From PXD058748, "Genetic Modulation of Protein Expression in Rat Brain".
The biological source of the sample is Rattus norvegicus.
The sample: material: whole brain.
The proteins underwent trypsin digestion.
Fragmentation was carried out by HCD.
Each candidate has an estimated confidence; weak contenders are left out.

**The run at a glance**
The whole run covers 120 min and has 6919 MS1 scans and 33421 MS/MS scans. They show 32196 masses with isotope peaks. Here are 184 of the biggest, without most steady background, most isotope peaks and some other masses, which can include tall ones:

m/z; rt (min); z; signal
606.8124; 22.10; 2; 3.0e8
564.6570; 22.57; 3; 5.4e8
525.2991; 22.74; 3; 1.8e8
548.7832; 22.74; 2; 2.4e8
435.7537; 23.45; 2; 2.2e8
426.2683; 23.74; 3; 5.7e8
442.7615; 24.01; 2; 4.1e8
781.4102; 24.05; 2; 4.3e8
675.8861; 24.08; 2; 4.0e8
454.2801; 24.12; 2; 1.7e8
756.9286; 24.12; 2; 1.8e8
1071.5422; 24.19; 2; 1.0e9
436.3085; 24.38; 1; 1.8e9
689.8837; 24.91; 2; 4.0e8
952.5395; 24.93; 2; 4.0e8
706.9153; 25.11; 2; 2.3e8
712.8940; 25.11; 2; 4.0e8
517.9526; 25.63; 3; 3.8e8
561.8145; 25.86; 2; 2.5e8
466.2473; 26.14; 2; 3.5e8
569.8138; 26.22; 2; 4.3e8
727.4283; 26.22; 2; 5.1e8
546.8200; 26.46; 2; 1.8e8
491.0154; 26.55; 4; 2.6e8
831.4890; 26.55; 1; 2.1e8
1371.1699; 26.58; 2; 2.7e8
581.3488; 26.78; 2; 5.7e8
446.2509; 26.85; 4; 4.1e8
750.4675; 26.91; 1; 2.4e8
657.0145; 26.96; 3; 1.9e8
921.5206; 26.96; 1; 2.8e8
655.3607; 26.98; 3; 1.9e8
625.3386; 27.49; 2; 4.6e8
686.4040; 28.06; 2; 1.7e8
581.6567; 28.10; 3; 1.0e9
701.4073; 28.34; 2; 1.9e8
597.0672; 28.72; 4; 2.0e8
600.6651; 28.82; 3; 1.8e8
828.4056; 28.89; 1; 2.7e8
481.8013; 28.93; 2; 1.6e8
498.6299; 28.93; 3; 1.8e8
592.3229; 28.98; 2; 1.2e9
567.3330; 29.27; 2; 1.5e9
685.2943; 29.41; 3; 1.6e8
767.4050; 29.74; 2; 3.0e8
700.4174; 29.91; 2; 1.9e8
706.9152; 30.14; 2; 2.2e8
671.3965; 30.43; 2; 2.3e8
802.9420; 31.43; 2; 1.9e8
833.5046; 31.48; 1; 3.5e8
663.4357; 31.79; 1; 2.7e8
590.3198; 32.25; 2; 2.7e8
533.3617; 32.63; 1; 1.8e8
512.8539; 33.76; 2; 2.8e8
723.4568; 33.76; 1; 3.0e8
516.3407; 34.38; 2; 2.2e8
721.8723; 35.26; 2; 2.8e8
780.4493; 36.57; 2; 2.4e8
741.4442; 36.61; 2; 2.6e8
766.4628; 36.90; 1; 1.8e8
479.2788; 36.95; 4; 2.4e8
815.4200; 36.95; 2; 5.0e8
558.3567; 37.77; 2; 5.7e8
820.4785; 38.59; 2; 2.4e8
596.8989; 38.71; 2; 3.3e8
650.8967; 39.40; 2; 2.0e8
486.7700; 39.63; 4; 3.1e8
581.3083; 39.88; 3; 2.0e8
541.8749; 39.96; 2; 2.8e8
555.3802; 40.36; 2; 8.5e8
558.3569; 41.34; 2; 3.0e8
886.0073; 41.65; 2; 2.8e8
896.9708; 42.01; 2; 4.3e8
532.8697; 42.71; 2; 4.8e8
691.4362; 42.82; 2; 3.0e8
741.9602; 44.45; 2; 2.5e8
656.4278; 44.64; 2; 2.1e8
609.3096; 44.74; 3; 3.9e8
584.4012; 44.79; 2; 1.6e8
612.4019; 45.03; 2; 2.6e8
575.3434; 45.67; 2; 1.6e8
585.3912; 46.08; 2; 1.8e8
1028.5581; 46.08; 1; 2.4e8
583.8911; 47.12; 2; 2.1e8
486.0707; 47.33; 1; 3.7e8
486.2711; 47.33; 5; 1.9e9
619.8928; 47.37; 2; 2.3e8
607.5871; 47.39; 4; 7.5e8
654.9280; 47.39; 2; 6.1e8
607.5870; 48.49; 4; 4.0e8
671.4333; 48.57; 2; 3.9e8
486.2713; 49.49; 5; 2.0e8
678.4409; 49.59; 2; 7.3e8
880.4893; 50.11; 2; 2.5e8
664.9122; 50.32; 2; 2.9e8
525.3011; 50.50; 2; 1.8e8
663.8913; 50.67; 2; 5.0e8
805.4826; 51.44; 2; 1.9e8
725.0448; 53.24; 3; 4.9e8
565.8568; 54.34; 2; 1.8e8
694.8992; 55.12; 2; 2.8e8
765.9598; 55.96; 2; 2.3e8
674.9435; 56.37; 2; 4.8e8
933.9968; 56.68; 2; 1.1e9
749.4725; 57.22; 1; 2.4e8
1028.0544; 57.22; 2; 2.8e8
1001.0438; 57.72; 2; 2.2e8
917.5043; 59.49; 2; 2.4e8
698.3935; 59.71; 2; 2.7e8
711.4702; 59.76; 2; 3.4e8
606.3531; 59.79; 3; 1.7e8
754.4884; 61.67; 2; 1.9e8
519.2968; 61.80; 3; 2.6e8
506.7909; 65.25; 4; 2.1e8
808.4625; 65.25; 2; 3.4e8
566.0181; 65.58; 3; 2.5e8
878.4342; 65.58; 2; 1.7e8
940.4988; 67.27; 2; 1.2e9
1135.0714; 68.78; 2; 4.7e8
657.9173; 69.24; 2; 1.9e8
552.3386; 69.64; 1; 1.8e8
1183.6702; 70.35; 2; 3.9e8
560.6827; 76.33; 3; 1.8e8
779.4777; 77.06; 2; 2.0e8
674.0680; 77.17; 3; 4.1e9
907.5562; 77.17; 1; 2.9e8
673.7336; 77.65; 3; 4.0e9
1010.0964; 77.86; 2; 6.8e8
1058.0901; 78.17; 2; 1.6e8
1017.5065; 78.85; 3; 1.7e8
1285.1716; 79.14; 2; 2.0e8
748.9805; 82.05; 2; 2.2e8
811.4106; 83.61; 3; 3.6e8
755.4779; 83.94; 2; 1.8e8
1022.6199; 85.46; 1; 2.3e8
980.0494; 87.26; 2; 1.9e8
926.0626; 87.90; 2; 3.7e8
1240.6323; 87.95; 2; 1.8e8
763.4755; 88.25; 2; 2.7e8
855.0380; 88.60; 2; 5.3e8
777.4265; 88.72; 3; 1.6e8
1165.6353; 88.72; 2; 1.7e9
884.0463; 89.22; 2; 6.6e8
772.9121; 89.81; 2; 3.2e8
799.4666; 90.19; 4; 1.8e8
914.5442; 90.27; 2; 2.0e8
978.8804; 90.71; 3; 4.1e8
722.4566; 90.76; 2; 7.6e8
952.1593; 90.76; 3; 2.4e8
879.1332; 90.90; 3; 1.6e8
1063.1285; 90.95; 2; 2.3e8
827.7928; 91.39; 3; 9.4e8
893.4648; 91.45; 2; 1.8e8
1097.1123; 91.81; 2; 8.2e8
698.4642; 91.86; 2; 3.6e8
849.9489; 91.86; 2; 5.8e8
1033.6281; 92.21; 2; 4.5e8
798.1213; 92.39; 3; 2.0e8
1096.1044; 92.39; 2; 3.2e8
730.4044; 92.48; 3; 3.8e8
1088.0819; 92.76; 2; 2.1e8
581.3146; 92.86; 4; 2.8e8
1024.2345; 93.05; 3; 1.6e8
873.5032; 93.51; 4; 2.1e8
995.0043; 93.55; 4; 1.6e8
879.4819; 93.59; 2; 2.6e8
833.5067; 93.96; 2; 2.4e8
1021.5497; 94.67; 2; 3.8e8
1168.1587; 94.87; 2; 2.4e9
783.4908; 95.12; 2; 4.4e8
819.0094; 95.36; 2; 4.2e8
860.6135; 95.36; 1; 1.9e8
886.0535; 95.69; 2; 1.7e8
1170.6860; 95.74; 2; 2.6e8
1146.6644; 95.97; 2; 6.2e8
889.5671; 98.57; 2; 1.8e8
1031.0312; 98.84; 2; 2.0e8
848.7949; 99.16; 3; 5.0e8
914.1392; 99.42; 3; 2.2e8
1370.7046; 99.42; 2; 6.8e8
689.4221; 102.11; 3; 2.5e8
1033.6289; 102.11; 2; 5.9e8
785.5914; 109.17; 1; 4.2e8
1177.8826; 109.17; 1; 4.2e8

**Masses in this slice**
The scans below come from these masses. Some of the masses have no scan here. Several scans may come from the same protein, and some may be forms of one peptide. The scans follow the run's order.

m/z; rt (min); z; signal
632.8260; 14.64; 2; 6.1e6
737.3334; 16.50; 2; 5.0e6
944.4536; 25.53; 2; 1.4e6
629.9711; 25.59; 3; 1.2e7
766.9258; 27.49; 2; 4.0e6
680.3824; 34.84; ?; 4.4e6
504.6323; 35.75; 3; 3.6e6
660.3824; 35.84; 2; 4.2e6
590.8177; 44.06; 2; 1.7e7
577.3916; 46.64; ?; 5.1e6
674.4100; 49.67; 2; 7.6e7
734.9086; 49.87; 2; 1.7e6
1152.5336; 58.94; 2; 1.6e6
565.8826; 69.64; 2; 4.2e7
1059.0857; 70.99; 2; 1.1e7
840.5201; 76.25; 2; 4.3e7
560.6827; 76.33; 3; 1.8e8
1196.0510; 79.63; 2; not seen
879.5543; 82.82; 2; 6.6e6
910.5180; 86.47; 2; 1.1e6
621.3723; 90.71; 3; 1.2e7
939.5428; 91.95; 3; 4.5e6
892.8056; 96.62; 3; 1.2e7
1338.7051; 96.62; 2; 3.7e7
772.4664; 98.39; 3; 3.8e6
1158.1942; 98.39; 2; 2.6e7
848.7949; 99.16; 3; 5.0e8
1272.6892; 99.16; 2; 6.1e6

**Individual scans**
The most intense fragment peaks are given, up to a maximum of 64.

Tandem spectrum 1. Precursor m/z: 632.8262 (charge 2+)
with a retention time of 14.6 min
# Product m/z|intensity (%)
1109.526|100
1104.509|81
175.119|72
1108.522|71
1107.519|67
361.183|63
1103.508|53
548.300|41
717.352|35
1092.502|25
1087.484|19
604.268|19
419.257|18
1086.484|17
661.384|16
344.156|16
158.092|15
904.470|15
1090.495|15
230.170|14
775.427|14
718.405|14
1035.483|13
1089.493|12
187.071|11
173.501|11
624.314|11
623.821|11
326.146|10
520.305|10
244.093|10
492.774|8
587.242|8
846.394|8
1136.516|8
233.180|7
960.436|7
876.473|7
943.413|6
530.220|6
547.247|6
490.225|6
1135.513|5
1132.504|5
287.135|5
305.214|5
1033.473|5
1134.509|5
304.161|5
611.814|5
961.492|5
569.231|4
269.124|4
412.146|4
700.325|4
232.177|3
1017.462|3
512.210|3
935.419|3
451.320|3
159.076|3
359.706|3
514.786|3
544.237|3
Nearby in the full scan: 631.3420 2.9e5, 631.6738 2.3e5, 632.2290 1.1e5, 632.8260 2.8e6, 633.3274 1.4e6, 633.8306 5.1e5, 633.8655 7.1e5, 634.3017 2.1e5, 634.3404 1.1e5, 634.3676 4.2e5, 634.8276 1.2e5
Candidates:
* [TMTpro]-NEIGGEGER, near certain
Protein: Signal-induced proliferation-associated 1-like protein 1 (Sipa1l1, O35412)
Peaks accounted for:
175.119	y1
361.183	y3
548.300	b2
717.352	y7
604.268	y6
419.257	b1
661.384	b3
344.156	y3-NH3
158.092	y1-NH3
904.470	b6
775.427	b5
718.405	b4
624.314	precursor-NH3^2+
623.821	precursor-H2O^2+
520.305	a2
244.093	internal-GGE
587.242	y6-NH3
846.394	y8
876.473	a6
530.220	y5-NH3
547.247	y5
490.225	y4
287.135	y2-NH3
305.214	whole tag
304.161	y2
961.492	b7
700.325	y7-NH3

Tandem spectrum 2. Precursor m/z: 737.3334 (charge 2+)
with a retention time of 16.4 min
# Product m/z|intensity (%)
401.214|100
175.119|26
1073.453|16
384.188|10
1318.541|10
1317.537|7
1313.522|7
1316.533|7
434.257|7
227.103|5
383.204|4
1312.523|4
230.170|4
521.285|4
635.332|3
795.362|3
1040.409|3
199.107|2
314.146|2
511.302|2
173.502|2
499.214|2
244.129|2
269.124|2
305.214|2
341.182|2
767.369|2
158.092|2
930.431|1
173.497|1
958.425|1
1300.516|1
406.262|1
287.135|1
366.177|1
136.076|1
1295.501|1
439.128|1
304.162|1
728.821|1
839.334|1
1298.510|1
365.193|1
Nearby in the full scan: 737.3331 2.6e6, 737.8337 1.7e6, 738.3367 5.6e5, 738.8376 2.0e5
Candidates:
* [TMTpro]-ESNC[Carbamidomethyl]YDPER, near certain
Protein: Clathrin heavy chain 1 (Cltc, P11442)
Peaks accounted for:
401.214	y3
175.119	y1
1073.453	b6
384.188	y3-NH3
434.257	b1
227.103	internal-PE
383.204	y3-H2O
521.285	b2
635.332	b3
795.362	b4
1040.409	y8
199.107	internal-PE-CO
499.214	y4-NH3
305.214	whole tag
767.369	a4
158.092	y1-NH3
930.431	a5
958.425	b5
406.262	a1
287.135	y2-NH3
136.076	Y immonium
439.128	internal-C[Carbamidomethyl]YD
304.162	y2
728.821	precursor-NH3^2+
839.334	y6

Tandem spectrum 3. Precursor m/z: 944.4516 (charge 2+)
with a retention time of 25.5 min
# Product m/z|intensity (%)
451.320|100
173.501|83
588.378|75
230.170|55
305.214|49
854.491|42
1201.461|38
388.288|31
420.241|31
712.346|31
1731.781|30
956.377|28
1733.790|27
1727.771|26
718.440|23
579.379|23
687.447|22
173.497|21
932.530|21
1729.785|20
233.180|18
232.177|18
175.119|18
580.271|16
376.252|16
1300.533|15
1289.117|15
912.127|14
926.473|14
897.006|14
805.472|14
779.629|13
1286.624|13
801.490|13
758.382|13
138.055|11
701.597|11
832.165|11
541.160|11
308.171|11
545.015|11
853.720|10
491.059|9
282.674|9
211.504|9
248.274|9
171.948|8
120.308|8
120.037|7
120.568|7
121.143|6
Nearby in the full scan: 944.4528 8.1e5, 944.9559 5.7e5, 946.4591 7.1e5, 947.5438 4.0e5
Candidates:
* [TMTpro]-C[Carbamidomethyl]DTC[Carbamidomethyl]DMNVHK[TMTpro], near certain
Protein: Protein kinase C alpha type (Prkca, P05696)
Peaks accounted for:
451.320	y1
588.378	y2
305.214	whole tag
1201.461	b7
956.377	b5
687.447	y3
932.530	y5
580.271	b2
1300.533	b8
801.490	y4

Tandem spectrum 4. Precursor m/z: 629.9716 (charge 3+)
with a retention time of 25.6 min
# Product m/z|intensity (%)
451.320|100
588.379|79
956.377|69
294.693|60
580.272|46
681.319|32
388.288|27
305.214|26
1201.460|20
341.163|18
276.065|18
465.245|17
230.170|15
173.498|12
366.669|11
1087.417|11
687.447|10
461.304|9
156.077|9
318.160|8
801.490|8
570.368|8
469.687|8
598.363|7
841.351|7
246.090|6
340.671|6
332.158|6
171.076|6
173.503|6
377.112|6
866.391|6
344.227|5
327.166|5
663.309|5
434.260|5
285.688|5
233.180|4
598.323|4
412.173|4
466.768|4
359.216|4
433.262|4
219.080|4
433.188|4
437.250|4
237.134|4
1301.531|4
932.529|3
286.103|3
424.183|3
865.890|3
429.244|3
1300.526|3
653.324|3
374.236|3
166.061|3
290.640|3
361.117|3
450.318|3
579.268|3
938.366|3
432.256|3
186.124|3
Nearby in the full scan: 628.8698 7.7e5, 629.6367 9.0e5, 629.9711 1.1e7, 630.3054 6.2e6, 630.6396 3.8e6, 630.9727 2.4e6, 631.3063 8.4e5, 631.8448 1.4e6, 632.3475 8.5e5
The same neutral mass as scan 3, in a different charge state and at about the same time. The peaks in common include scan 3's b5, b7, b8, y1, y2, y3, y4 and y5.
Candidates:
* [TMTpro]-C[Carbamidomethyl]DTC[Carbamidomethyl]DMNVHK[TMTpro], near certain
Protein: Protein kinase C alpha type (Prkca, P05696)
Peaks accounted for:
451.320	y1
588.379	y2
956.377	b5
294.693	y2^2+
580.272	b2
681.319	b3
305.214	whole tag
1201.460	b7
276.065	internal-C[Carbamidomethyl]D
465.245	b1
1087.417	b6
687.447	y3
801.490	y4
570.368	y2-H2O
841.351	b4
246.090	internal-MN
377.112	internal-DTC[Carbamidomethyl]
344.227	y3^2+
663.309	b3-H2O
466.768	y5^2+
437.250	a1
237.134	internal-VH
1301.531	b8 13C
932.529	y5
1300.526	b8
653.324	a3
361.117	internal-DMN
938.366	b5-H2O

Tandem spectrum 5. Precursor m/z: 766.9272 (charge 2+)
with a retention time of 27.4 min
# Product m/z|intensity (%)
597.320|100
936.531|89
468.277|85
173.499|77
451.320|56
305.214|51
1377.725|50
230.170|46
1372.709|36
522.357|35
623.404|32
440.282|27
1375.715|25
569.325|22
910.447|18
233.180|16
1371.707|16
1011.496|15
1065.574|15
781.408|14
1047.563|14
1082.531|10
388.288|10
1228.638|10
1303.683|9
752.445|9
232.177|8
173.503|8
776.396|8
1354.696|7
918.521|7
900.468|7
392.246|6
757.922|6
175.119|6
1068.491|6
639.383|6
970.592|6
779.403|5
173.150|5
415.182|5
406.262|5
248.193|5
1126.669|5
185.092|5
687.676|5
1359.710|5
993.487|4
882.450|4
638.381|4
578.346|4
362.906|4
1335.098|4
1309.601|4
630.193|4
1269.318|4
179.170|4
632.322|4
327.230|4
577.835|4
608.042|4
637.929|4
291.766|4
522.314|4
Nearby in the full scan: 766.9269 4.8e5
Candidates:
* [TMTpro]-YEPSETAK[TMTpro], near certain
Protein: 1-phosphatidylinositol 4,5-bisphosphate phosphodiesterase delta-1 (Plcd1, P10688)
Peaks accounted for:
597.320	b2
936.531	y6
468.277	b1
451.320	y1
305.214	whole tag
522.357	y2
623.404	y3
440.282	a1
569.325	a2
910.447	b5
1011.496	b6
1065.574	y7
781.408	b4
1047.563	y7-H2O
1082.531	b7
752.445	y4
918.521	y6-H2O
757.922	precursor-H2O^2+
415.182	internal-PSET
185.092	internal-PS
993.487	b6-H2O
882.450	a5

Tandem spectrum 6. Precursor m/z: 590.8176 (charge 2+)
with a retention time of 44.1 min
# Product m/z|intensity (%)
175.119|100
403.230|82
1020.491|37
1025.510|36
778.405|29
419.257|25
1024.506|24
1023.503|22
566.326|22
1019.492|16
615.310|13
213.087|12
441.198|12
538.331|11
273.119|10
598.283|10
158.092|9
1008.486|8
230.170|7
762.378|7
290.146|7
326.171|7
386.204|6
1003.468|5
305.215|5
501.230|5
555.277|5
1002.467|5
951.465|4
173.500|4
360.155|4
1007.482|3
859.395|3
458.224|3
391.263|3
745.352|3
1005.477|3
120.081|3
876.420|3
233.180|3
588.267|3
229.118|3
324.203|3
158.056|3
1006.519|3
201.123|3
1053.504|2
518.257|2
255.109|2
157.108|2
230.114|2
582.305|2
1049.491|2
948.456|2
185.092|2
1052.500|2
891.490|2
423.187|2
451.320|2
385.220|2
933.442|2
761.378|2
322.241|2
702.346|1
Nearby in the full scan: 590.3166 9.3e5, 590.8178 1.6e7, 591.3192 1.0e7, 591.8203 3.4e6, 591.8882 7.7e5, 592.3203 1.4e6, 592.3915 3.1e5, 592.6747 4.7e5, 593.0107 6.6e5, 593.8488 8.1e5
Candidates:
* [TMTpro]-NFPDLDR, near certain
Protein: Carboxypeptidase E (Cpe, P15087)
Peaks accounted for:
175.119	y1
403.230	y3
778.405	b4
419.257	b1
566.326	b2
615.310	y5
213.087	internal-PD
441.198	internal-PDLD
538.331	a2
273.119	y2-NH3
598.283	y5-NH3
158.092	y1-NH3
762.378	y6
290.146	y2
326.171	internal-PDL
386.204	y3-NH3
305.215	whole tag
501.230	y4-NH3
360.155	internal-FPD
391.263	a1
745.352	y6-NH3
120.081	F immonium
229.118	internal-DL
1006.519	b6
201.123	internal-DL-CO
518.257	y4
157.108	y1-H2O
582.305	precursor-NH3^2+
185.092	internal-PD-CO
891.490	b5
385.220	y3-H2O
761.378	b4-NH3

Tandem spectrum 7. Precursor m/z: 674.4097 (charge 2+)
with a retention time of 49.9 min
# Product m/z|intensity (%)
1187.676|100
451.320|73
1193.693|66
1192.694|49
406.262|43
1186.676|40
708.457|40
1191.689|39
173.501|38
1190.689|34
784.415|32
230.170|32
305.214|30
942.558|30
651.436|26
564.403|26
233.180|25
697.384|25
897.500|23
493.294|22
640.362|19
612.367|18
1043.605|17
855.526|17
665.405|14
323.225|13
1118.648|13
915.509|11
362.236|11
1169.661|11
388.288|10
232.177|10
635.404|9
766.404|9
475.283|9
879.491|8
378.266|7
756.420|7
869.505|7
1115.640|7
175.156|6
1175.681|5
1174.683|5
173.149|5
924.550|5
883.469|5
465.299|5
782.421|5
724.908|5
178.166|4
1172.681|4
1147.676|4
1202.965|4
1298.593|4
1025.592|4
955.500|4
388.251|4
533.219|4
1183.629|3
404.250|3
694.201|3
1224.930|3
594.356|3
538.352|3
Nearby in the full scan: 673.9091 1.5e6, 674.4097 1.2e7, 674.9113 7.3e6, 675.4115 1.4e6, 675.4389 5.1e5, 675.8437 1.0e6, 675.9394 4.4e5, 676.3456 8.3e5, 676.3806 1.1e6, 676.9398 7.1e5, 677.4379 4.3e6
Candidates:
* [TMTpro]-TSFGSLK[TMTpro], near certain
Protein: NADH dehydrogenase [ubiquinone] flavoprotein 1, mitochondrial (Ndufv1, A0A8I6ALF5)
Peaks accounted for:
451.320	y1
406.262	b1
708.457	y4
784.415	b5
305.214	whole tag
942.558	y6
651.436	y3
564.403	y2
697.384	b4
897.500	b6
493.294	b2
640.362	b3
612.367	a3
855.526	y5
665.405	precursor-H2O^2+
766.404	b5-H2O
475.283	b2-H2O
879.491	b6-H2O
378.266	a1
756.420	a5
869.505	a6
924.550	y6-H2O
465.299	a2

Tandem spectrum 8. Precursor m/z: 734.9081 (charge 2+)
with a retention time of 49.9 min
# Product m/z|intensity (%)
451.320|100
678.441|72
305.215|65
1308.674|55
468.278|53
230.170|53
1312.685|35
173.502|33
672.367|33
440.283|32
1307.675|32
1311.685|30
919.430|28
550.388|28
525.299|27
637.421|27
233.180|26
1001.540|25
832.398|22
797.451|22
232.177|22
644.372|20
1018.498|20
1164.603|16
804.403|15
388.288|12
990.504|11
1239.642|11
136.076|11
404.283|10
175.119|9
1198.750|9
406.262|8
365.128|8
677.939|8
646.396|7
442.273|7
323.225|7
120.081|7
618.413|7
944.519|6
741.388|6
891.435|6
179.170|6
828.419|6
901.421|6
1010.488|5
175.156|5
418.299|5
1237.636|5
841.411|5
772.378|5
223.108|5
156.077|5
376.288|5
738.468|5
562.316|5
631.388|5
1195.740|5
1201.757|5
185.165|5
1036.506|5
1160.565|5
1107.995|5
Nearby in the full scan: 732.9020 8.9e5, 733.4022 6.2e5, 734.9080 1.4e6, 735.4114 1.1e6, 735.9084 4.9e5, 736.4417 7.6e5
Candidates:
* [TMTpro]-YGFC[Carbamidomethyl]SVK[TMTpro], near certain
Protein: Drebrin (Dbn1, Q07266)
Peaks accounted for:
451.320	y1
305.215	whole tag
468.278	b1
672.367	b3
440.283	a1
919.430	b5
550.388	y2
525.299	b2
637.421	y3
1001.540	y6
832.398	b4
797.451	y4
644.372	a3
1018.498	b6
804.403	a4
990.504	a6
136.076	Y immonium
365.128	internal-GFC[Carbamidomethyl]
120.081	F immonium
944.519	y5
891.435	a5
901.421	b5-H2O

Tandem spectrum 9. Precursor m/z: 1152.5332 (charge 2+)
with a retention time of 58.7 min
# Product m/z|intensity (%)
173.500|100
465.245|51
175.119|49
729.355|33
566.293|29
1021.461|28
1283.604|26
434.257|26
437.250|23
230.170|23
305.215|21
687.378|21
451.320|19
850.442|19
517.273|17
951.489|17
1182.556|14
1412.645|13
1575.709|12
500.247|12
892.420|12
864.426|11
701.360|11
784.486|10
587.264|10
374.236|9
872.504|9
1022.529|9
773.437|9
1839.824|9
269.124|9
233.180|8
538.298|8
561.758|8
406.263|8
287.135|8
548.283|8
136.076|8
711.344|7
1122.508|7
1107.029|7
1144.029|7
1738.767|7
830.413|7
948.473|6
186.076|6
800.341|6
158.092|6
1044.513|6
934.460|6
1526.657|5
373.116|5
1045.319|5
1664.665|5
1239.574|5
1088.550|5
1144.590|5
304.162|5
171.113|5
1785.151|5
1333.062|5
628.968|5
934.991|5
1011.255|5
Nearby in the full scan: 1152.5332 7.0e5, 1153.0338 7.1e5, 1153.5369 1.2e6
Candidates:
* [TMTpro]-C[Carbamidomethyl]TYYETC[Carbamidomethyl]ATYGLNVER, near certain
Protein: Arf-GAP with GTPase, ANK repeat and PH domain-containing protein 3 (Agap3, A0A0G2K2D4)
Peaks accounted for:
465.245	b1
175.119	y1
729.355	b3
566.293	b2
1021.461	b5
1283.604	y11
437.250	a1
305.215	whole tag
687.378	y6
850.442	y7
517.273	y4
951.489	y8
1182.556	y10
1412.645	y12
1575.709	y13
500.247	y4-NH3
892.420	b4
864.426	a4
701.360	a3
1022.529	y9
1839.824	y15
538.298	a2
287.135	y2-NH3
548.283	b2-H2O
136.076	Y immonium
711.344	b3-H2O
1122.508	b6
1144.029	precursor-NH3^2+
1738.767	y14
158.092	y1-NH3
934.460	y8-NH3
304.162	y2
171.113	internal-GL

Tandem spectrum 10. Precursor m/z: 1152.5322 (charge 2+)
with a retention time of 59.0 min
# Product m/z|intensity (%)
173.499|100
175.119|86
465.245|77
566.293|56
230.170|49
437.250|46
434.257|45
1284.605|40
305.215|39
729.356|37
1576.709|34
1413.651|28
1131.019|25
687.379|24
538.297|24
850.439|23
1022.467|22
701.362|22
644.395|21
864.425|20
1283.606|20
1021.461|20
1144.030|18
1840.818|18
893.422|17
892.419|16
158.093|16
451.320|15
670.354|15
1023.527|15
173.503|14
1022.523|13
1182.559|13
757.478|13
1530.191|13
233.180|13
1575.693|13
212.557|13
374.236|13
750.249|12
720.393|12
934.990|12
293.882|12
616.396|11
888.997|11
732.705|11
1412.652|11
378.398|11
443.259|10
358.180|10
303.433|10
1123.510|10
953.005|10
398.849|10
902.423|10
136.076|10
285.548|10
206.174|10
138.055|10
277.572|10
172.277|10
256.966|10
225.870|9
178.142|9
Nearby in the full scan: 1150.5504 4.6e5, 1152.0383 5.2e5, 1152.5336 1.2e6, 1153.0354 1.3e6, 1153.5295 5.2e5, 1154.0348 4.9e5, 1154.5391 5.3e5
The same precursor as scan 9 and at about the same time. Recurring here: scan 9's b5, y1, y6, y7, y9, y10, y11 and y12.
Candidates:
* [TMTpro]-C[Carbamidomethyl]TYYETC[Carbamidomethyl]ATYGLNVER, near certain
Protein: Arf-GAP with GTPase, ANK repeat and PH domain-containing protein 3 (Agap3, A0A0G2K2D4)
Peaks accounted for:
175.119	y1
465.245	b1
566.293	b2
437.250	a1
305.215	whole tag
729.356	b3
687.379	y6
538.297	a2
850.439	y7
1022.467	b5 13C
701.362	a3
864.425	a4
1283.606	y11
1021.461	b5
1144.030	precursor-NH3^2+
893.422	b4 13C
892.419	b4
158.093	y1-NH3
670.354	y6-NH3
1023.527	y9 13C
1022.523	y9
1182.559	y10
1412.652	y12
136.076	Y immonium

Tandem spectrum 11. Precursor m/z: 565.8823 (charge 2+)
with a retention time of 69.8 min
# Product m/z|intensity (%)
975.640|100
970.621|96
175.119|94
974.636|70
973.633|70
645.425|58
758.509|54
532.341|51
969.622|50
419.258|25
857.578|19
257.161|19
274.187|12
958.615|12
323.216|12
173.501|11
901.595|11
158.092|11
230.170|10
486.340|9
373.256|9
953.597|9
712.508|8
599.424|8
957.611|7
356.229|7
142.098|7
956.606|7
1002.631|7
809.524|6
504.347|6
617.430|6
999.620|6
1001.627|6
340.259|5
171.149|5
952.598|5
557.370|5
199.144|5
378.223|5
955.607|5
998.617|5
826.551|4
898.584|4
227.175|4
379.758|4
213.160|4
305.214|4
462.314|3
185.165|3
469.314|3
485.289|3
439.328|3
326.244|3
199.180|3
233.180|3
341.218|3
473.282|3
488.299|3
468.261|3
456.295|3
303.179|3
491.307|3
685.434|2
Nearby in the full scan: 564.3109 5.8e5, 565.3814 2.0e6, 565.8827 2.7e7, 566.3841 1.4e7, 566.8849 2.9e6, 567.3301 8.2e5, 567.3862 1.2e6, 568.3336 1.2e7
Candidates:
* [TMTpro]-NLILVVR, near certain
Protein: Clathrin heavy chain 1 (Cltc, P11442)
Peaks accounted for:
175.119	y1
645.425	b3
758.509	b4
532.341	b2
419.258	b1
857.578	b5
257.161	y2-NH3
274.187	y2
158.092	y1-NH3
486.340	y4
373.256	y3
712.508	y6
599.424	y5
356.229	y3-NH3
504.347	a2
617.430	a3
340.259	internal-LIL
171.149	internal-VV-CO
557.370	precursor-NH3^2+
199.144	internal-VV
227.175	internal-LI
213.160	internal-LV
305.214	whole tag
185.165	internal-LV-CO
469.314	y4-NH3
439.328	internal-LILV
326.244	internal-ILV
199.180	internal-LI-CO

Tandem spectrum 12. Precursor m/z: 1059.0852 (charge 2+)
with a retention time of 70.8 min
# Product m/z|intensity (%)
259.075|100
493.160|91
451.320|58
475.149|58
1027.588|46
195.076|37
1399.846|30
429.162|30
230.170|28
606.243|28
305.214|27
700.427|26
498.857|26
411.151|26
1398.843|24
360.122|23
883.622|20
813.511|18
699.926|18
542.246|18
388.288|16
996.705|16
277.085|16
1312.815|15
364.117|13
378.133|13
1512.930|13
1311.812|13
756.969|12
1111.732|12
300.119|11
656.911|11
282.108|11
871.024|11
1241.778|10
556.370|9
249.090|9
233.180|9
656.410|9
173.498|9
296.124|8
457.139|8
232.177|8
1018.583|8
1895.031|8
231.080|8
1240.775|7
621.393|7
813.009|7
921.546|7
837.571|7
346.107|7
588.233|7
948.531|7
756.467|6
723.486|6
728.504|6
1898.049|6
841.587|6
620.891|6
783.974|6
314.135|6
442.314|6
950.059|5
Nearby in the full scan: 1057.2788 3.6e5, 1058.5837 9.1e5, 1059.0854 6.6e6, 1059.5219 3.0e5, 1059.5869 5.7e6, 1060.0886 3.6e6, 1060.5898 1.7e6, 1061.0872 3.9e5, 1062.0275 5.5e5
Candidates:
* [Acetyl]-SM[Oxidation]TDLLSAEDIK[TMTpro]K[TMTpro], near certain
Protein: Parvalbumin alpha (Pvalb, P02625)
Peaks accounted for:
259.075	b2-H2O
493.160	b4
451.320	y1
475.149	b4-H2O
1399.846	y7 13C
429.162	b4-CH4SO
606.243	b5
305.214	whole tag
700.427	y7^2+ 13C
1398.843	y7
360.122	b3-H2O
883.622	y2
699.926	y7^2+
542.246	b5-CH4SO
996.705	y3
277.085	b2
1312.815	y6 13C
364.117	internal-M[Oxidation]TD
378.133	b3
1311.812	y6
1111.732	y4
656.911	y6^2+ 13C
1241.778	y5 13C
249.090	a2
656.410	y6^2+
1240.775	y5
813.009	y9^2+
346.107	internal-M[Oxidation]TD-H2O
588.233	b5-H2O
756.467	y8^2+
314.135	b3-CH4SO

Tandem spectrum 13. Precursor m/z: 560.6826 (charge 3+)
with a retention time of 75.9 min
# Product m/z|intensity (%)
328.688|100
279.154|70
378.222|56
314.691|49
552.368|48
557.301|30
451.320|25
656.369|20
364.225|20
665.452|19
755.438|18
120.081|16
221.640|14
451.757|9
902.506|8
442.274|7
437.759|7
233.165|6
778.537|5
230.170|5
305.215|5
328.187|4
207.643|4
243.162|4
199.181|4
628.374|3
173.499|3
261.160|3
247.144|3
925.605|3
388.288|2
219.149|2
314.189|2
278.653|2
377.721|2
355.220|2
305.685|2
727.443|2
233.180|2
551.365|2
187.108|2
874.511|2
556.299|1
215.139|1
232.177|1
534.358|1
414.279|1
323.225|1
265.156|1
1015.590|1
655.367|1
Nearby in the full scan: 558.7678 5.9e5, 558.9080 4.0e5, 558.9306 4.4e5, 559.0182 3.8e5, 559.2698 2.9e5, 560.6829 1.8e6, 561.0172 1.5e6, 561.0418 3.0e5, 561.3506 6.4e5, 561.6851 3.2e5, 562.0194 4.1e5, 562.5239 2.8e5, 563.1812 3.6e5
Candidates:
* [TMTpro]-HDVVFLITK[TMTpro], near certain
Protein: Clathrin heavy chain 1 (Cltc, P11442)
Peaks accounted for:
328.688	b3^2+
279.154	b2^2+
378.222	b4^2+
552.368	y2
557.301	b2
451.320	y1
656.369	b3
665.452	y3
755.438	b4
120.081	F immonium
221.640	b1^2+
451.757	b5^2+
902.506	b5
442.274	b1
233.165	internal-FL-CO
778.537	y4
305.215	whole tag
628.374	a3
261.160	internal-FL
247.144	internal-VF
925.605	y5
219.149	internal-VF-CO
727.443	a4
874.511	a5
215.139	internal-IT
534.358	y2-H2O
414.279	a1
1015.590	b6

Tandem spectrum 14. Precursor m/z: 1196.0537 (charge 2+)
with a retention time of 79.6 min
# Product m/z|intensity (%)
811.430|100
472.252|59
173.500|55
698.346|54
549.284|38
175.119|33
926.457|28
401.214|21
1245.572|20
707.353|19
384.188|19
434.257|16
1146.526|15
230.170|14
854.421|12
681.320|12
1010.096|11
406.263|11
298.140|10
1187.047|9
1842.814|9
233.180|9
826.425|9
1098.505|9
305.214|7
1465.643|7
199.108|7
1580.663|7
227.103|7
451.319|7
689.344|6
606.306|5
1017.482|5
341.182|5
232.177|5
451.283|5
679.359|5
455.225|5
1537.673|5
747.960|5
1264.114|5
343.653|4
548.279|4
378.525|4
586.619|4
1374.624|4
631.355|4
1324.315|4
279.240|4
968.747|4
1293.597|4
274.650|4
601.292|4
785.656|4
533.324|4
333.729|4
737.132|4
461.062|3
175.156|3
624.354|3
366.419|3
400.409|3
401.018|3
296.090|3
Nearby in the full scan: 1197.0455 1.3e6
Candidates:
* [TMTpro]-EDGTFYEFGDDIPEAPER, near certain
Protein: Asparagine--tRNA ligase, cytoplasmic (Nars1, F1LPV0)
Peaks accounted for:
811.430	y7
472.252	y4
698.346	y6
549.284	b2
175.119	y1
926.457	y8
401.214	y3
1245.572	y11
707.353	b4
384.188	y3-NH3
434.257	b1
1146.526	b7
854.421	b5
681.320	y6-NH3
406.263	a1
298.140	internal-PEA
1187.047	precursor-H2O^2+
1842.814	y16
826.425	a5
1098.505	y10
305.214	whole tag
1465.643	b10
199.108	internal-PE-CO
1580.663	b11
227.103	internal-PE
689.344	b4-H2O
606.306	b3
1017.482	b6
679.359	a4
455.225	y4-NH3
1537.673	y13
1374.624	y12
1293.597	b8
601.292	y5

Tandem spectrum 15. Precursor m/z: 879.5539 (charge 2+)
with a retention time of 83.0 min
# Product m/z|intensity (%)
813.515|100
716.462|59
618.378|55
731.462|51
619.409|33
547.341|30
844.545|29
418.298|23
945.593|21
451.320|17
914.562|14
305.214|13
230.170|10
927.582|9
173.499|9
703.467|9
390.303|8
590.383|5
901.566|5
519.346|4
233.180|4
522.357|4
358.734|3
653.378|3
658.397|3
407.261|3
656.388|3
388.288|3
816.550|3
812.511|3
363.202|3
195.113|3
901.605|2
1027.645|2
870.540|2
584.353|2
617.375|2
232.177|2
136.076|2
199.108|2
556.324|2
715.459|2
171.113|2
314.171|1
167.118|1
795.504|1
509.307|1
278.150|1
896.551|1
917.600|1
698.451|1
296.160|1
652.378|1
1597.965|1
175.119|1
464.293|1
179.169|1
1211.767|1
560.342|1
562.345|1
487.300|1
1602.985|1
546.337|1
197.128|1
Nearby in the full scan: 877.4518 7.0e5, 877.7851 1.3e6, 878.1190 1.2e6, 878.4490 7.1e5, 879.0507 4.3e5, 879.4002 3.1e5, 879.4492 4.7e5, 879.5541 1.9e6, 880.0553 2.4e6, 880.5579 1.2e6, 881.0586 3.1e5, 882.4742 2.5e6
Candidates:
* [TMTpro]-LEAIITPPPAK[TMTpro], near certain
Protein: Core histone macro-H2A.1 (Macroh2a1, Q02874)
Peaks accounted for:
813.515	y5
716.462	y4
618.378	b3
731.462	b4
619.409	y3
547.341	b2
844.545	b5
418.298	b1
945.593	b6
451.320	y1
914.562	y6
305.214	whole tag
927.582	b6-H2O
703.467	a4
390.303	a1
590.383	a3
519.346	a2
522.357	y2
407.261	y5^2+
816.550	a5
363.202	internal-PPPA
195.113	internal-PP
1027.645	y7
870.540	precursor-H2O^2+
199.108	internal-TP
171.113	internal-TP-CO
314.171	internal-EAI
167.118	internal-PP-CO
278.150	internal-TPP-H2O
896.551	y6-H2O
917.600	a6
698.451	y4-H2O
296.160	internal-TPP
1211.767	y9

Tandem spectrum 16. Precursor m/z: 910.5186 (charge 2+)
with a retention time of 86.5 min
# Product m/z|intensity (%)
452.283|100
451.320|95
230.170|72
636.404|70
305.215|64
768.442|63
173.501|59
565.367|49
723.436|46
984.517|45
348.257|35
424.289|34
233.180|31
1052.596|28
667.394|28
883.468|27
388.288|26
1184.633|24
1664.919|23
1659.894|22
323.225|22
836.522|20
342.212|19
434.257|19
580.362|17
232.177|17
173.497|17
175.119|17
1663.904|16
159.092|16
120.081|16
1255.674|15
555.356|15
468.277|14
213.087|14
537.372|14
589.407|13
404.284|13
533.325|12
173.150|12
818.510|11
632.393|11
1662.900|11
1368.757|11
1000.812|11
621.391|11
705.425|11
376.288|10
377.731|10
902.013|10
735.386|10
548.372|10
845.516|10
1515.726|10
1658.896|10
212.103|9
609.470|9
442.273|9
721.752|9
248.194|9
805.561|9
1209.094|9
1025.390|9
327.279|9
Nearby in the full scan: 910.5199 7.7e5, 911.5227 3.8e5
Candidates:
* [TMTpro]-FLASLTDTSEK[TMTpro], near certain
Protein: Sacsin (Sacs, D4A1D3)
Peaks accounted for:
452.283	b1
451.320	y1
636.404	b3
305.215	whole tag
768.442	y4
565.367	b2
723.436	b4
984.517	y6
424.289	a1
1052.596	b7
667.394	y3
883.468	y5
1184.633	y8
836.522	b5
580.362	y2
120.081	F immonium
1255.674	y9
537.372	a2
818.510	b5-H2O
1368.757	y10
705.425	b4-H2O
902.013	precursor-NH3^2+

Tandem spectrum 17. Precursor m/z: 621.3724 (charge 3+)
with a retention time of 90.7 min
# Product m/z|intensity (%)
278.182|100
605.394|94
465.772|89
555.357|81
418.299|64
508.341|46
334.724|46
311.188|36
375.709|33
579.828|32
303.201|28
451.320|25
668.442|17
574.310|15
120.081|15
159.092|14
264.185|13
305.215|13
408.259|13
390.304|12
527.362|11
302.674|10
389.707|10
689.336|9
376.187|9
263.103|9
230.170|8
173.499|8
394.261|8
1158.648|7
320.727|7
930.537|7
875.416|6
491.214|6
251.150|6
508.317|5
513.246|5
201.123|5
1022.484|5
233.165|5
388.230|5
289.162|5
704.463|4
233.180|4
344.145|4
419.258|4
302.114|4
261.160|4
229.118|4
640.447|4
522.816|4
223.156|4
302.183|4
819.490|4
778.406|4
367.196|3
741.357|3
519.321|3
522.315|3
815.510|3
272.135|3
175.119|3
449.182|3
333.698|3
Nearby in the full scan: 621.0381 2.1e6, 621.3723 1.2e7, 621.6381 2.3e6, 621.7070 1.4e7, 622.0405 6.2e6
Candidates:
* [TMTpro]-IHLFDIDVPGK[TMTpro], near certain
Protein: Omega-amidase NIT2 (Nit2, Q497B0)
Peaks accounted for:
278.182	b2^2+
605.394	y3
465.772	b5^2+
555.357	b2
418.299	b1
508.341	y2
334.724	b3^2+
579.828	b7^2+
303.201	y3^2+
451.320	y1
668.442	b3
120.081	F immonium
305.215	whole tag
408.259	b4^2+
390.304	a1
527.362	a2
376.187	internal-LFD
263.103	internal-FD
1158.648	b7
930.537	b5
491.214	internal-FDID
251.150	internal-HL
513.246	internal-HLFD
201.123	internal-DI-CO
233.165	internal-LF-CO
704.463	y4
344.145	internal-DID
261.160	internal-LF
229.118	internal-DI
640.447	a3
223.156	internal-HL-CO
819.490	y5
522.315	b6^2+
815.510	b4

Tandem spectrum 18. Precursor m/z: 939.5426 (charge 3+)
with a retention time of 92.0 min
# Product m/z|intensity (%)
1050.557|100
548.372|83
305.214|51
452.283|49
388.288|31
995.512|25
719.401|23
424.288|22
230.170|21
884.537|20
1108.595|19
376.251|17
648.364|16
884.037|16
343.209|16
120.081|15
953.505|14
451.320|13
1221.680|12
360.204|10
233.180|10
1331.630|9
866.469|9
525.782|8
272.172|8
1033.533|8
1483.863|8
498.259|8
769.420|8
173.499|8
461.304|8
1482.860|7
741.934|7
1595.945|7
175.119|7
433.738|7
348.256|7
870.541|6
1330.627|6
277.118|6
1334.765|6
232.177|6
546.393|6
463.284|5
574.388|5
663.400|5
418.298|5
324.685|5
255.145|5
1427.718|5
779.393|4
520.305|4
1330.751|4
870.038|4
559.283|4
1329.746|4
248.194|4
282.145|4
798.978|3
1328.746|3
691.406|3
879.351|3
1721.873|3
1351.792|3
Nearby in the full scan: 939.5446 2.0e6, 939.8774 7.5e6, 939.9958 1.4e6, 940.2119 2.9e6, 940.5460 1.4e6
Candidates:
* [TMTpro]-ASGQAFELILK[TMTpro]PPSPISEAPR, near certain
Protein: Stathmin-2 (Stmn2, P21818)
Peaks accounted for:
1050.557	y10
305.214	whole tag
995.512	b7
719.401	b5
884.537	b11^2+ 13C
1108.595	b8
376.251	b1
648.364	b4
884.037	b11^2+
343.209	y3
120.081	F immonium
953.505	y9
1221.680	b9
866.469	b6
525.782	y10^2+
272.172	y2
1033.533	y10-NH3
1483.863	y11 13C
498.259	internal-PISEA
769.420	y7
1482.860	y11
741.934	y11^2+
1595.945	y12
175.119	y1
348.256	a1
277.118	internal-FE
1334.765	b10
546.393	internal-LK[TMTpro]
463.284	b2
255.145	y2-NH3
520.305	b3
559.283	y5
282.145	internal-PPS
691.406	a5

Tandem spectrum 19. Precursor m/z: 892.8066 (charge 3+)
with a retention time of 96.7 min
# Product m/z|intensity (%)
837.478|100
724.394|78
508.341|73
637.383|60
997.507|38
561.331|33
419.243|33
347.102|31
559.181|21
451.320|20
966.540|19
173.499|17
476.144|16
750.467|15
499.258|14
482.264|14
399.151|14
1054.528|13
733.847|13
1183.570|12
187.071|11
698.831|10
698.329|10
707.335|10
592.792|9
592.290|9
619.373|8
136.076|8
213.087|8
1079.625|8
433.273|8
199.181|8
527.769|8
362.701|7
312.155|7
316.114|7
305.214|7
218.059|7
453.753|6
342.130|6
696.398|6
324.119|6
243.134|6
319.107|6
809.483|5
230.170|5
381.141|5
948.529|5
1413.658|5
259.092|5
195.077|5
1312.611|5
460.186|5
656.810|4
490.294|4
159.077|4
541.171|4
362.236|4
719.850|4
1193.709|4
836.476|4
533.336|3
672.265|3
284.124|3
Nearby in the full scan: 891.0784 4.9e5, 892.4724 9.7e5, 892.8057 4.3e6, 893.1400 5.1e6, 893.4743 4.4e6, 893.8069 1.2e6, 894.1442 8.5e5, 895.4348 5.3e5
Candidates:
* [TMTpro]-GAGAYIC[Carbamidomethyl]GEETALIESIEGK[TMTpro], near certain
Protein: NADH dehydrogenase [ubiquinone] flavoprotein 1, mitochondrial (Ndufv1, A0A8I6ALF5)
Peaks accounted for:
837.478	b6
724.394	b5
508.341	y2
637.383	y3
997.507	b7
561.331	b4
347.102	internal-C[Carbamidomethyl]GE
451.320	y1
966.540	y6
476.144	internal-C[Carbamidomethyl]GEE
750.467	y4
1054.528	b8
1183.570	b9
187.071	internal-GE
619.373	y3-H2O
136.076	Y immonium
1079.625	y7
433.273	b2
316.114	internal-GEE
305.214	whole tag
218.059	internal-C[Carbamidomethyl]G
696.398	a5
243.134	internal-IE
809.483	a6
948.529	y6-H2O
1413.658	b11
259.092	internal-EE
1312.611	b10
460.186	internal-IC[Carbamidomethyl]GE
490.294	b3
159.077	internal-GE-CO
362.236	b1
533.336	a4

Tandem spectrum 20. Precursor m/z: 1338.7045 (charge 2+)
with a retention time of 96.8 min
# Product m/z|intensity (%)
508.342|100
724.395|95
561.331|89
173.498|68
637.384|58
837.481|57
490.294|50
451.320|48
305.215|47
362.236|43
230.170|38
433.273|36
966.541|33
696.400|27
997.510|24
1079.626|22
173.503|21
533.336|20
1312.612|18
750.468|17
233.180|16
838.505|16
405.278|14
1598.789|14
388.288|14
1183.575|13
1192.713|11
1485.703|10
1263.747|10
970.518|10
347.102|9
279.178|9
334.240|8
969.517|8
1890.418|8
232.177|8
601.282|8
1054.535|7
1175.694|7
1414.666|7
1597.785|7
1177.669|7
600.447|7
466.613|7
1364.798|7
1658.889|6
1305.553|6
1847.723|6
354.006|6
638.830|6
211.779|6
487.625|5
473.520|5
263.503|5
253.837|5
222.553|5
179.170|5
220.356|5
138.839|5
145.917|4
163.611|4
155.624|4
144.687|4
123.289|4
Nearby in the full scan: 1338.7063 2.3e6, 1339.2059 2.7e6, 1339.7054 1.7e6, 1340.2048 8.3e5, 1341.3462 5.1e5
Same neutral mass as scan 19, at another charge and at about the same time. The peaks in common include scan 19's b9, b10, y1, y2, y3, y4, y6 and y7.
Candidates:
* [TMTpro]-GAGAYIC[Carbamidomethyl]GEETALIESIEGK[TMTpro], near certain
Protein: NADH dehydrogenase [ubiquinone] flavoprotein 1, mitochondrial (Ndufv1, A0A8I6ALF5)
Peaks accounted for:
508.342	y2
724.395	b5
561.331	b4
637.384	y3
837.481	b6
490.294	b3
451.320	y1
305.215	whole tag
362.236	b1
433.273	b2
966.541	y6
696.400	a5
997.510	b7
1079.626	y7
533.336	a4
1312.612	b10
750.468	y4
405.278	a2
1183.575	b9
1192.713	y8
1263.747	y9
347.102	internal-C[Carbamidomethyl]GE
334.240	a1
969.517	a7
1054.535	b8
1175.694	y8-NH3
1597.785	b13
1364.798	y10

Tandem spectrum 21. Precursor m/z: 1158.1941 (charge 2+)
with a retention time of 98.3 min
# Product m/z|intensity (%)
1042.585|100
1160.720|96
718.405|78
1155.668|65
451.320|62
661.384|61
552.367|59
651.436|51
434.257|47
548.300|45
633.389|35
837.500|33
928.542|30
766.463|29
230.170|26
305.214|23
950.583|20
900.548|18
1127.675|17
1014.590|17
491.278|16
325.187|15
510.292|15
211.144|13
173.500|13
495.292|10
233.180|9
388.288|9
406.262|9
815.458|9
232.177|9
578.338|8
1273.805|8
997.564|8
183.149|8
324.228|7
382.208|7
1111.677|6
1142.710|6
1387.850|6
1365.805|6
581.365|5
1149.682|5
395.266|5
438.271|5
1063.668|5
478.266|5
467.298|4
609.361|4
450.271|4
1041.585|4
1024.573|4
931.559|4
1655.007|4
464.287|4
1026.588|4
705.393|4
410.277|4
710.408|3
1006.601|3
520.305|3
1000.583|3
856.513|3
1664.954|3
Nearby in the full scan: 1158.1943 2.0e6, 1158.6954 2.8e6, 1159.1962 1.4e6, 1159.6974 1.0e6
Candidates:
* [TMTpro]-EGGLGPLNIPLLADVTK[TMTpro], near certain
Protein: Peroxiredoxin-2 (Prdx2, P35704)
Peaks accounted for:
1042.585	b8
1160.720	y8
718.405	b5
1155.668	b9
451.320	y1
661.384	b4
552.367	y2
651.436	y3
434.257	b1
548.300	b3
633.389	a4
837.500	y5
928.542	b7
766.463	y4
305.214	whole tag
950.583	y6
900.548	a7
1127.675	a9
1014.590	a8
491.278	b2
325.187	internal-PLN
510.292	internal-PLLAD
211.144	internal-PL
406.262	a1
815.458	b6
1273.805	y9
183.149	internal-PL-CO
324.228	internal-IPL
382.208	internal-GPLN
1142.710	y8-H2O
1387.850	y10
1365.805	b11
1149.682	precursor-NH3^2+
395.266	internal-PLLA
438.271	internal-PLNI
1063.668	y7
609.361	internal-PLLADV
1024.573	b8-H2O
1655.007	y13
520.305	a3
1664.954	b14

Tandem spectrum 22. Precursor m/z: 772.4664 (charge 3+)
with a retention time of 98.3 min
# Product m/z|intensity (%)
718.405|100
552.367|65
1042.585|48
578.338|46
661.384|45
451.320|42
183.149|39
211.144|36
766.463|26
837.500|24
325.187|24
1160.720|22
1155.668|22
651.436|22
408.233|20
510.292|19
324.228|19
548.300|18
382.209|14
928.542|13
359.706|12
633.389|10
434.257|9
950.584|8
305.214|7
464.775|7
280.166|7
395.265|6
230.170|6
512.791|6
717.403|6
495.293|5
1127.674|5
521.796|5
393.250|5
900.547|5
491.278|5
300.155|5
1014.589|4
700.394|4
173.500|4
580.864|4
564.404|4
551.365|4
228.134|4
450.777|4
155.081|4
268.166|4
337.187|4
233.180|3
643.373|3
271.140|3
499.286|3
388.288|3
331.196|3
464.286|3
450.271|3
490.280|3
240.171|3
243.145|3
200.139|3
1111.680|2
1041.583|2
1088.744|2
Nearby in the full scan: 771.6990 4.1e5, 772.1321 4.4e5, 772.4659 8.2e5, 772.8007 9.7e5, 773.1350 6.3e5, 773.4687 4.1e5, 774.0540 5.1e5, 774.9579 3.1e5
The same neutral mass as scan 21, at another charge and at about the same time. Recurring here: that scan's b9, y1, y2, y3, y4, y5, y6 and y8.
Candidates:
* [TMTpro]-EGGLGPLNIPLLADVTK[TMTpro], near certain
Protein: Peroxiredoxin-2 (Prdx2, P35704)
Peaks accounted for:
718.405	b5
552.367	y2
1042.585	b8
661.384	b4
451.320	y1
183.149	internal-PL-CO
211.144	internal-PL
766.463	y4
837.500	y5
325.187	internal-PLN
1160.720	y8
1155.668	b9
651.436	y3
510.292	internal-PLLAD
324.228	internal-IPL
548.300	b3
382.209	internal-GPLN
928.542	b7
633.389	a4
434.257	b1
950.584	y6
305.214	whole tag
395.265	internal-PLLA
1127.674	a9
900.547	a7
491.278	b2
300.155	internal-LAD
1014.589	a8
700.394	b5-H2O
580.864	y8^2+
228.134	internal-LN
155.081	internal-GP
268.166	internal-LGP
643.373	b4-H2O
200.139	internal-LN-CO

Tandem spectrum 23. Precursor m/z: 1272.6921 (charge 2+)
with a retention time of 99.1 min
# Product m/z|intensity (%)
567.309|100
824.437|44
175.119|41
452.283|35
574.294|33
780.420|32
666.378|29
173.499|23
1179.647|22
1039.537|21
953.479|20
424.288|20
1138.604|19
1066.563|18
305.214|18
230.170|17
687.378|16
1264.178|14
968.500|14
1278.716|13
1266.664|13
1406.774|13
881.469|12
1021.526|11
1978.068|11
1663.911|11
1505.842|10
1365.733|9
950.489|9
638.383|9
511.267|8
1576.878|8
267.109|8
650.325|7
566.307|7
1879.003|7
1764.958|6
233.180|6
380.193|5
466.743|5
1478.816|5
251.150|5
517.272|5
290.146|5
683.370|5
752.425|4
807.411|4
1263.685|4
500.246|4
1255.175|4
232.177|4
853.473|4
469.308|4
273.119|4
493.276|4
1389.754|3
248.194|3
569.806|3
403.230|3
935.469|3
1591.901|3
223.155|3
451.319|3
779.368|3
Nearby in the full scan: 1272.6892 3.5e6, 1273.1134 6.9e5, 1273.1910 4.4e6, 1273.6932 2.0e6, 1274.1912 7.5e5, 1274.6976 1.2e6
Candidates:
* [TMTpro]-FDVNTSAVQVLIEHIGNLDR, near certain
Protein: Clathrin heavy chain 1 (Cltc, P11442)
Peaks accounted for:
567.309	b2
824.437	y7
175.119	y1
452.283	b1
574.294	y5
780.420	b4
666.378	b3
1179.647	y10
1039.537	b7
953.479	y8
424.288	a1
1138.604	b8
1066.563	y9
305.214	whole tag
687.378	y6
1264.178	precursor-NH3^2+
968.500	b6
1278.716	y11
1266.664	b9
1406.774	y12
881.469	b5
1021.526	b7-H2O
1978.068	y18
1663.911	y15
1505.842	y13
1365.733	b10
950.489	b6-H2O
638.383	a3
1576.878	y14
267.109	internal-EH
1879.003	y17
1764.958	y16
380.193	internal-IEH
1478.816	b11
251.150	internal-HI
517.272	y4
290.146	y2
752.425	a4
807.411	y7-NH3
1263.685	precursor-H2O^2+
500.246	y4-NH3
853.473	a5
273.119	y2-NH3
493.276	internal-LIEH
1389.754	y12-NH3
403.230	y3
935.469	y8-H2O
1591.901	b12
223.155	internal-HI-CO

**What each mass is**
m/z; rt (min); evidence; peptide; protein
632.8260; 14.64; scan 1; [TMTpro]-NEIGGEGER; Sipa1l1
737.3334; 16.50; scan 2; [TMTpro]-ESNC[Carbamidomethyl]YDPER; Cltc
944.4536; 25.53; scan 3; [TMTpro]-C[Carbamidomethyl]DTC[Carbamidomethyl]DMNVHK[TMTpro]; Prkca
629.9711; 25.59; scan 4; [TMTpro]-C[Carbamidomethyl]DTC[Carbamidomethyl]DMNVHK[TMTpro]; Prkca
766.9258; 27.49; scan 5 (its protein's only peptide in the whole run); [TMTpro]-YEPSETAK[TMTpro]; Plcd1 (rests on one peptide)
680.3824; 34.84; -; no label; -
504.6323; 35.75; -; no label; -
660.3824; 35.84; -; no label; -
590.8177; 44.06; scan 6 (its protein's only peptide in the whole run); [TMTpro]-NFPDLDR; Cpe (rests on one peptide)
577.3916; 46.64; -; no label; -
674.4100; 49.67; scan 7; [TMTpro]-TSFGSLK[TMTpro]; Ndufv1
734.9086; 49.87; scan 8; [TMTpro]-YGFC[Carbamidomethyl]SVK[TMTpro]; Dbn1
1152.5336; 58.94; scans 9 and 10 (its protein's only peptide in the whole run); [TMTpro]-C[Carbamidomethyl]TYYETC[Carbamidomethyl]ATYGLNVER; Agap3 (rests on one peptide)
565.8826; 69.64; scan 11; [TMTpro]-NLILVVR; Cltc
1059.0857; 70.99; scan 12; [Acetyl]-SM[Oxidation]TDLLSAEDIK[TMTpro]K[TMTpro]; Pvalb
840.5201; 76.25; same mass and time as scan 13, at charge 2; [TMTpro]-HDVVFLITK[TMTpro]; Cltc
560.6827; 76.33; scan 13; [TMTpro]-HDVVFLITK[TMTpro]; Cltc
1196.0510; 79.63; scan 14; [TMTpro]-EDGTFYEFGDDIPEAPER; Nars1
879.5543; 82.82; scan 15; [TMTpro]-LEAIITPPPAK[TMTpro]; Macroh2a1
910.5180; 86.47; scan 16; [TMTpro]-FLASLTDTSEK[TMTpro]; Sacs
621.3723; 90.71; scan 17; [TMTpro]-IHLFDIDVPGK[TMTpro]; Nit2
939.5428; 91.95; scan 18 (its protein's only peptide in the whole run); [TMTpro]-ASGQAFELILK[TMTpro]PPSPISEAPR; Stmn2 (rests on one peptide)
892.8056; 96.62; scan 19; [TMTpro]-GAGAYIC[Carbamidomethyl]GEETALIESIEGK[TMTpro]; Ndufv1
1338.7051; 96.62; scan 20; [TMTpro]-GAGAYIC[Carbamidomethyl]GEETALIESIEGK[TMTpro]; Ndufv1
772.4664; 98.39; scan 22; [TMTpro]-EGGLGPLNIPLLADVTK[TMTpro]; Prdx2
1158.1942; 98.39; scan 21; [TMTpro]-EGGLGPLNIPLLADVTK[TMTpro]; Prdx2
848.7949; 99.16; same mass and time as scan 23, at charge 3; [TMTpro]-FDVNTSAVQVLIEHIGNLDR; Cltc
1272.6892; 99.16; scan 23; [TMTpro]-FDVNTSAVQVLIEHIGNLDR; Cltc

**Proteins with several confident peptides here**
- Scans 2, 11, 13 and 23: 4 peptides of Clathrin heavy chain 1 (Cltc, P11442). These scans cover residues 270-278, 750-758, 831-837 and 1075-1094 of its 1675 residues.
- Scans 7, 19 and 20: 2 peptides of NADH dehydrogenase [ubiquinone] flavoprotein 1, mitochondrial (Ndufv1, A0A8I6ALF5). These scans cover residues 30-36 and 200-219 of its 464 residues.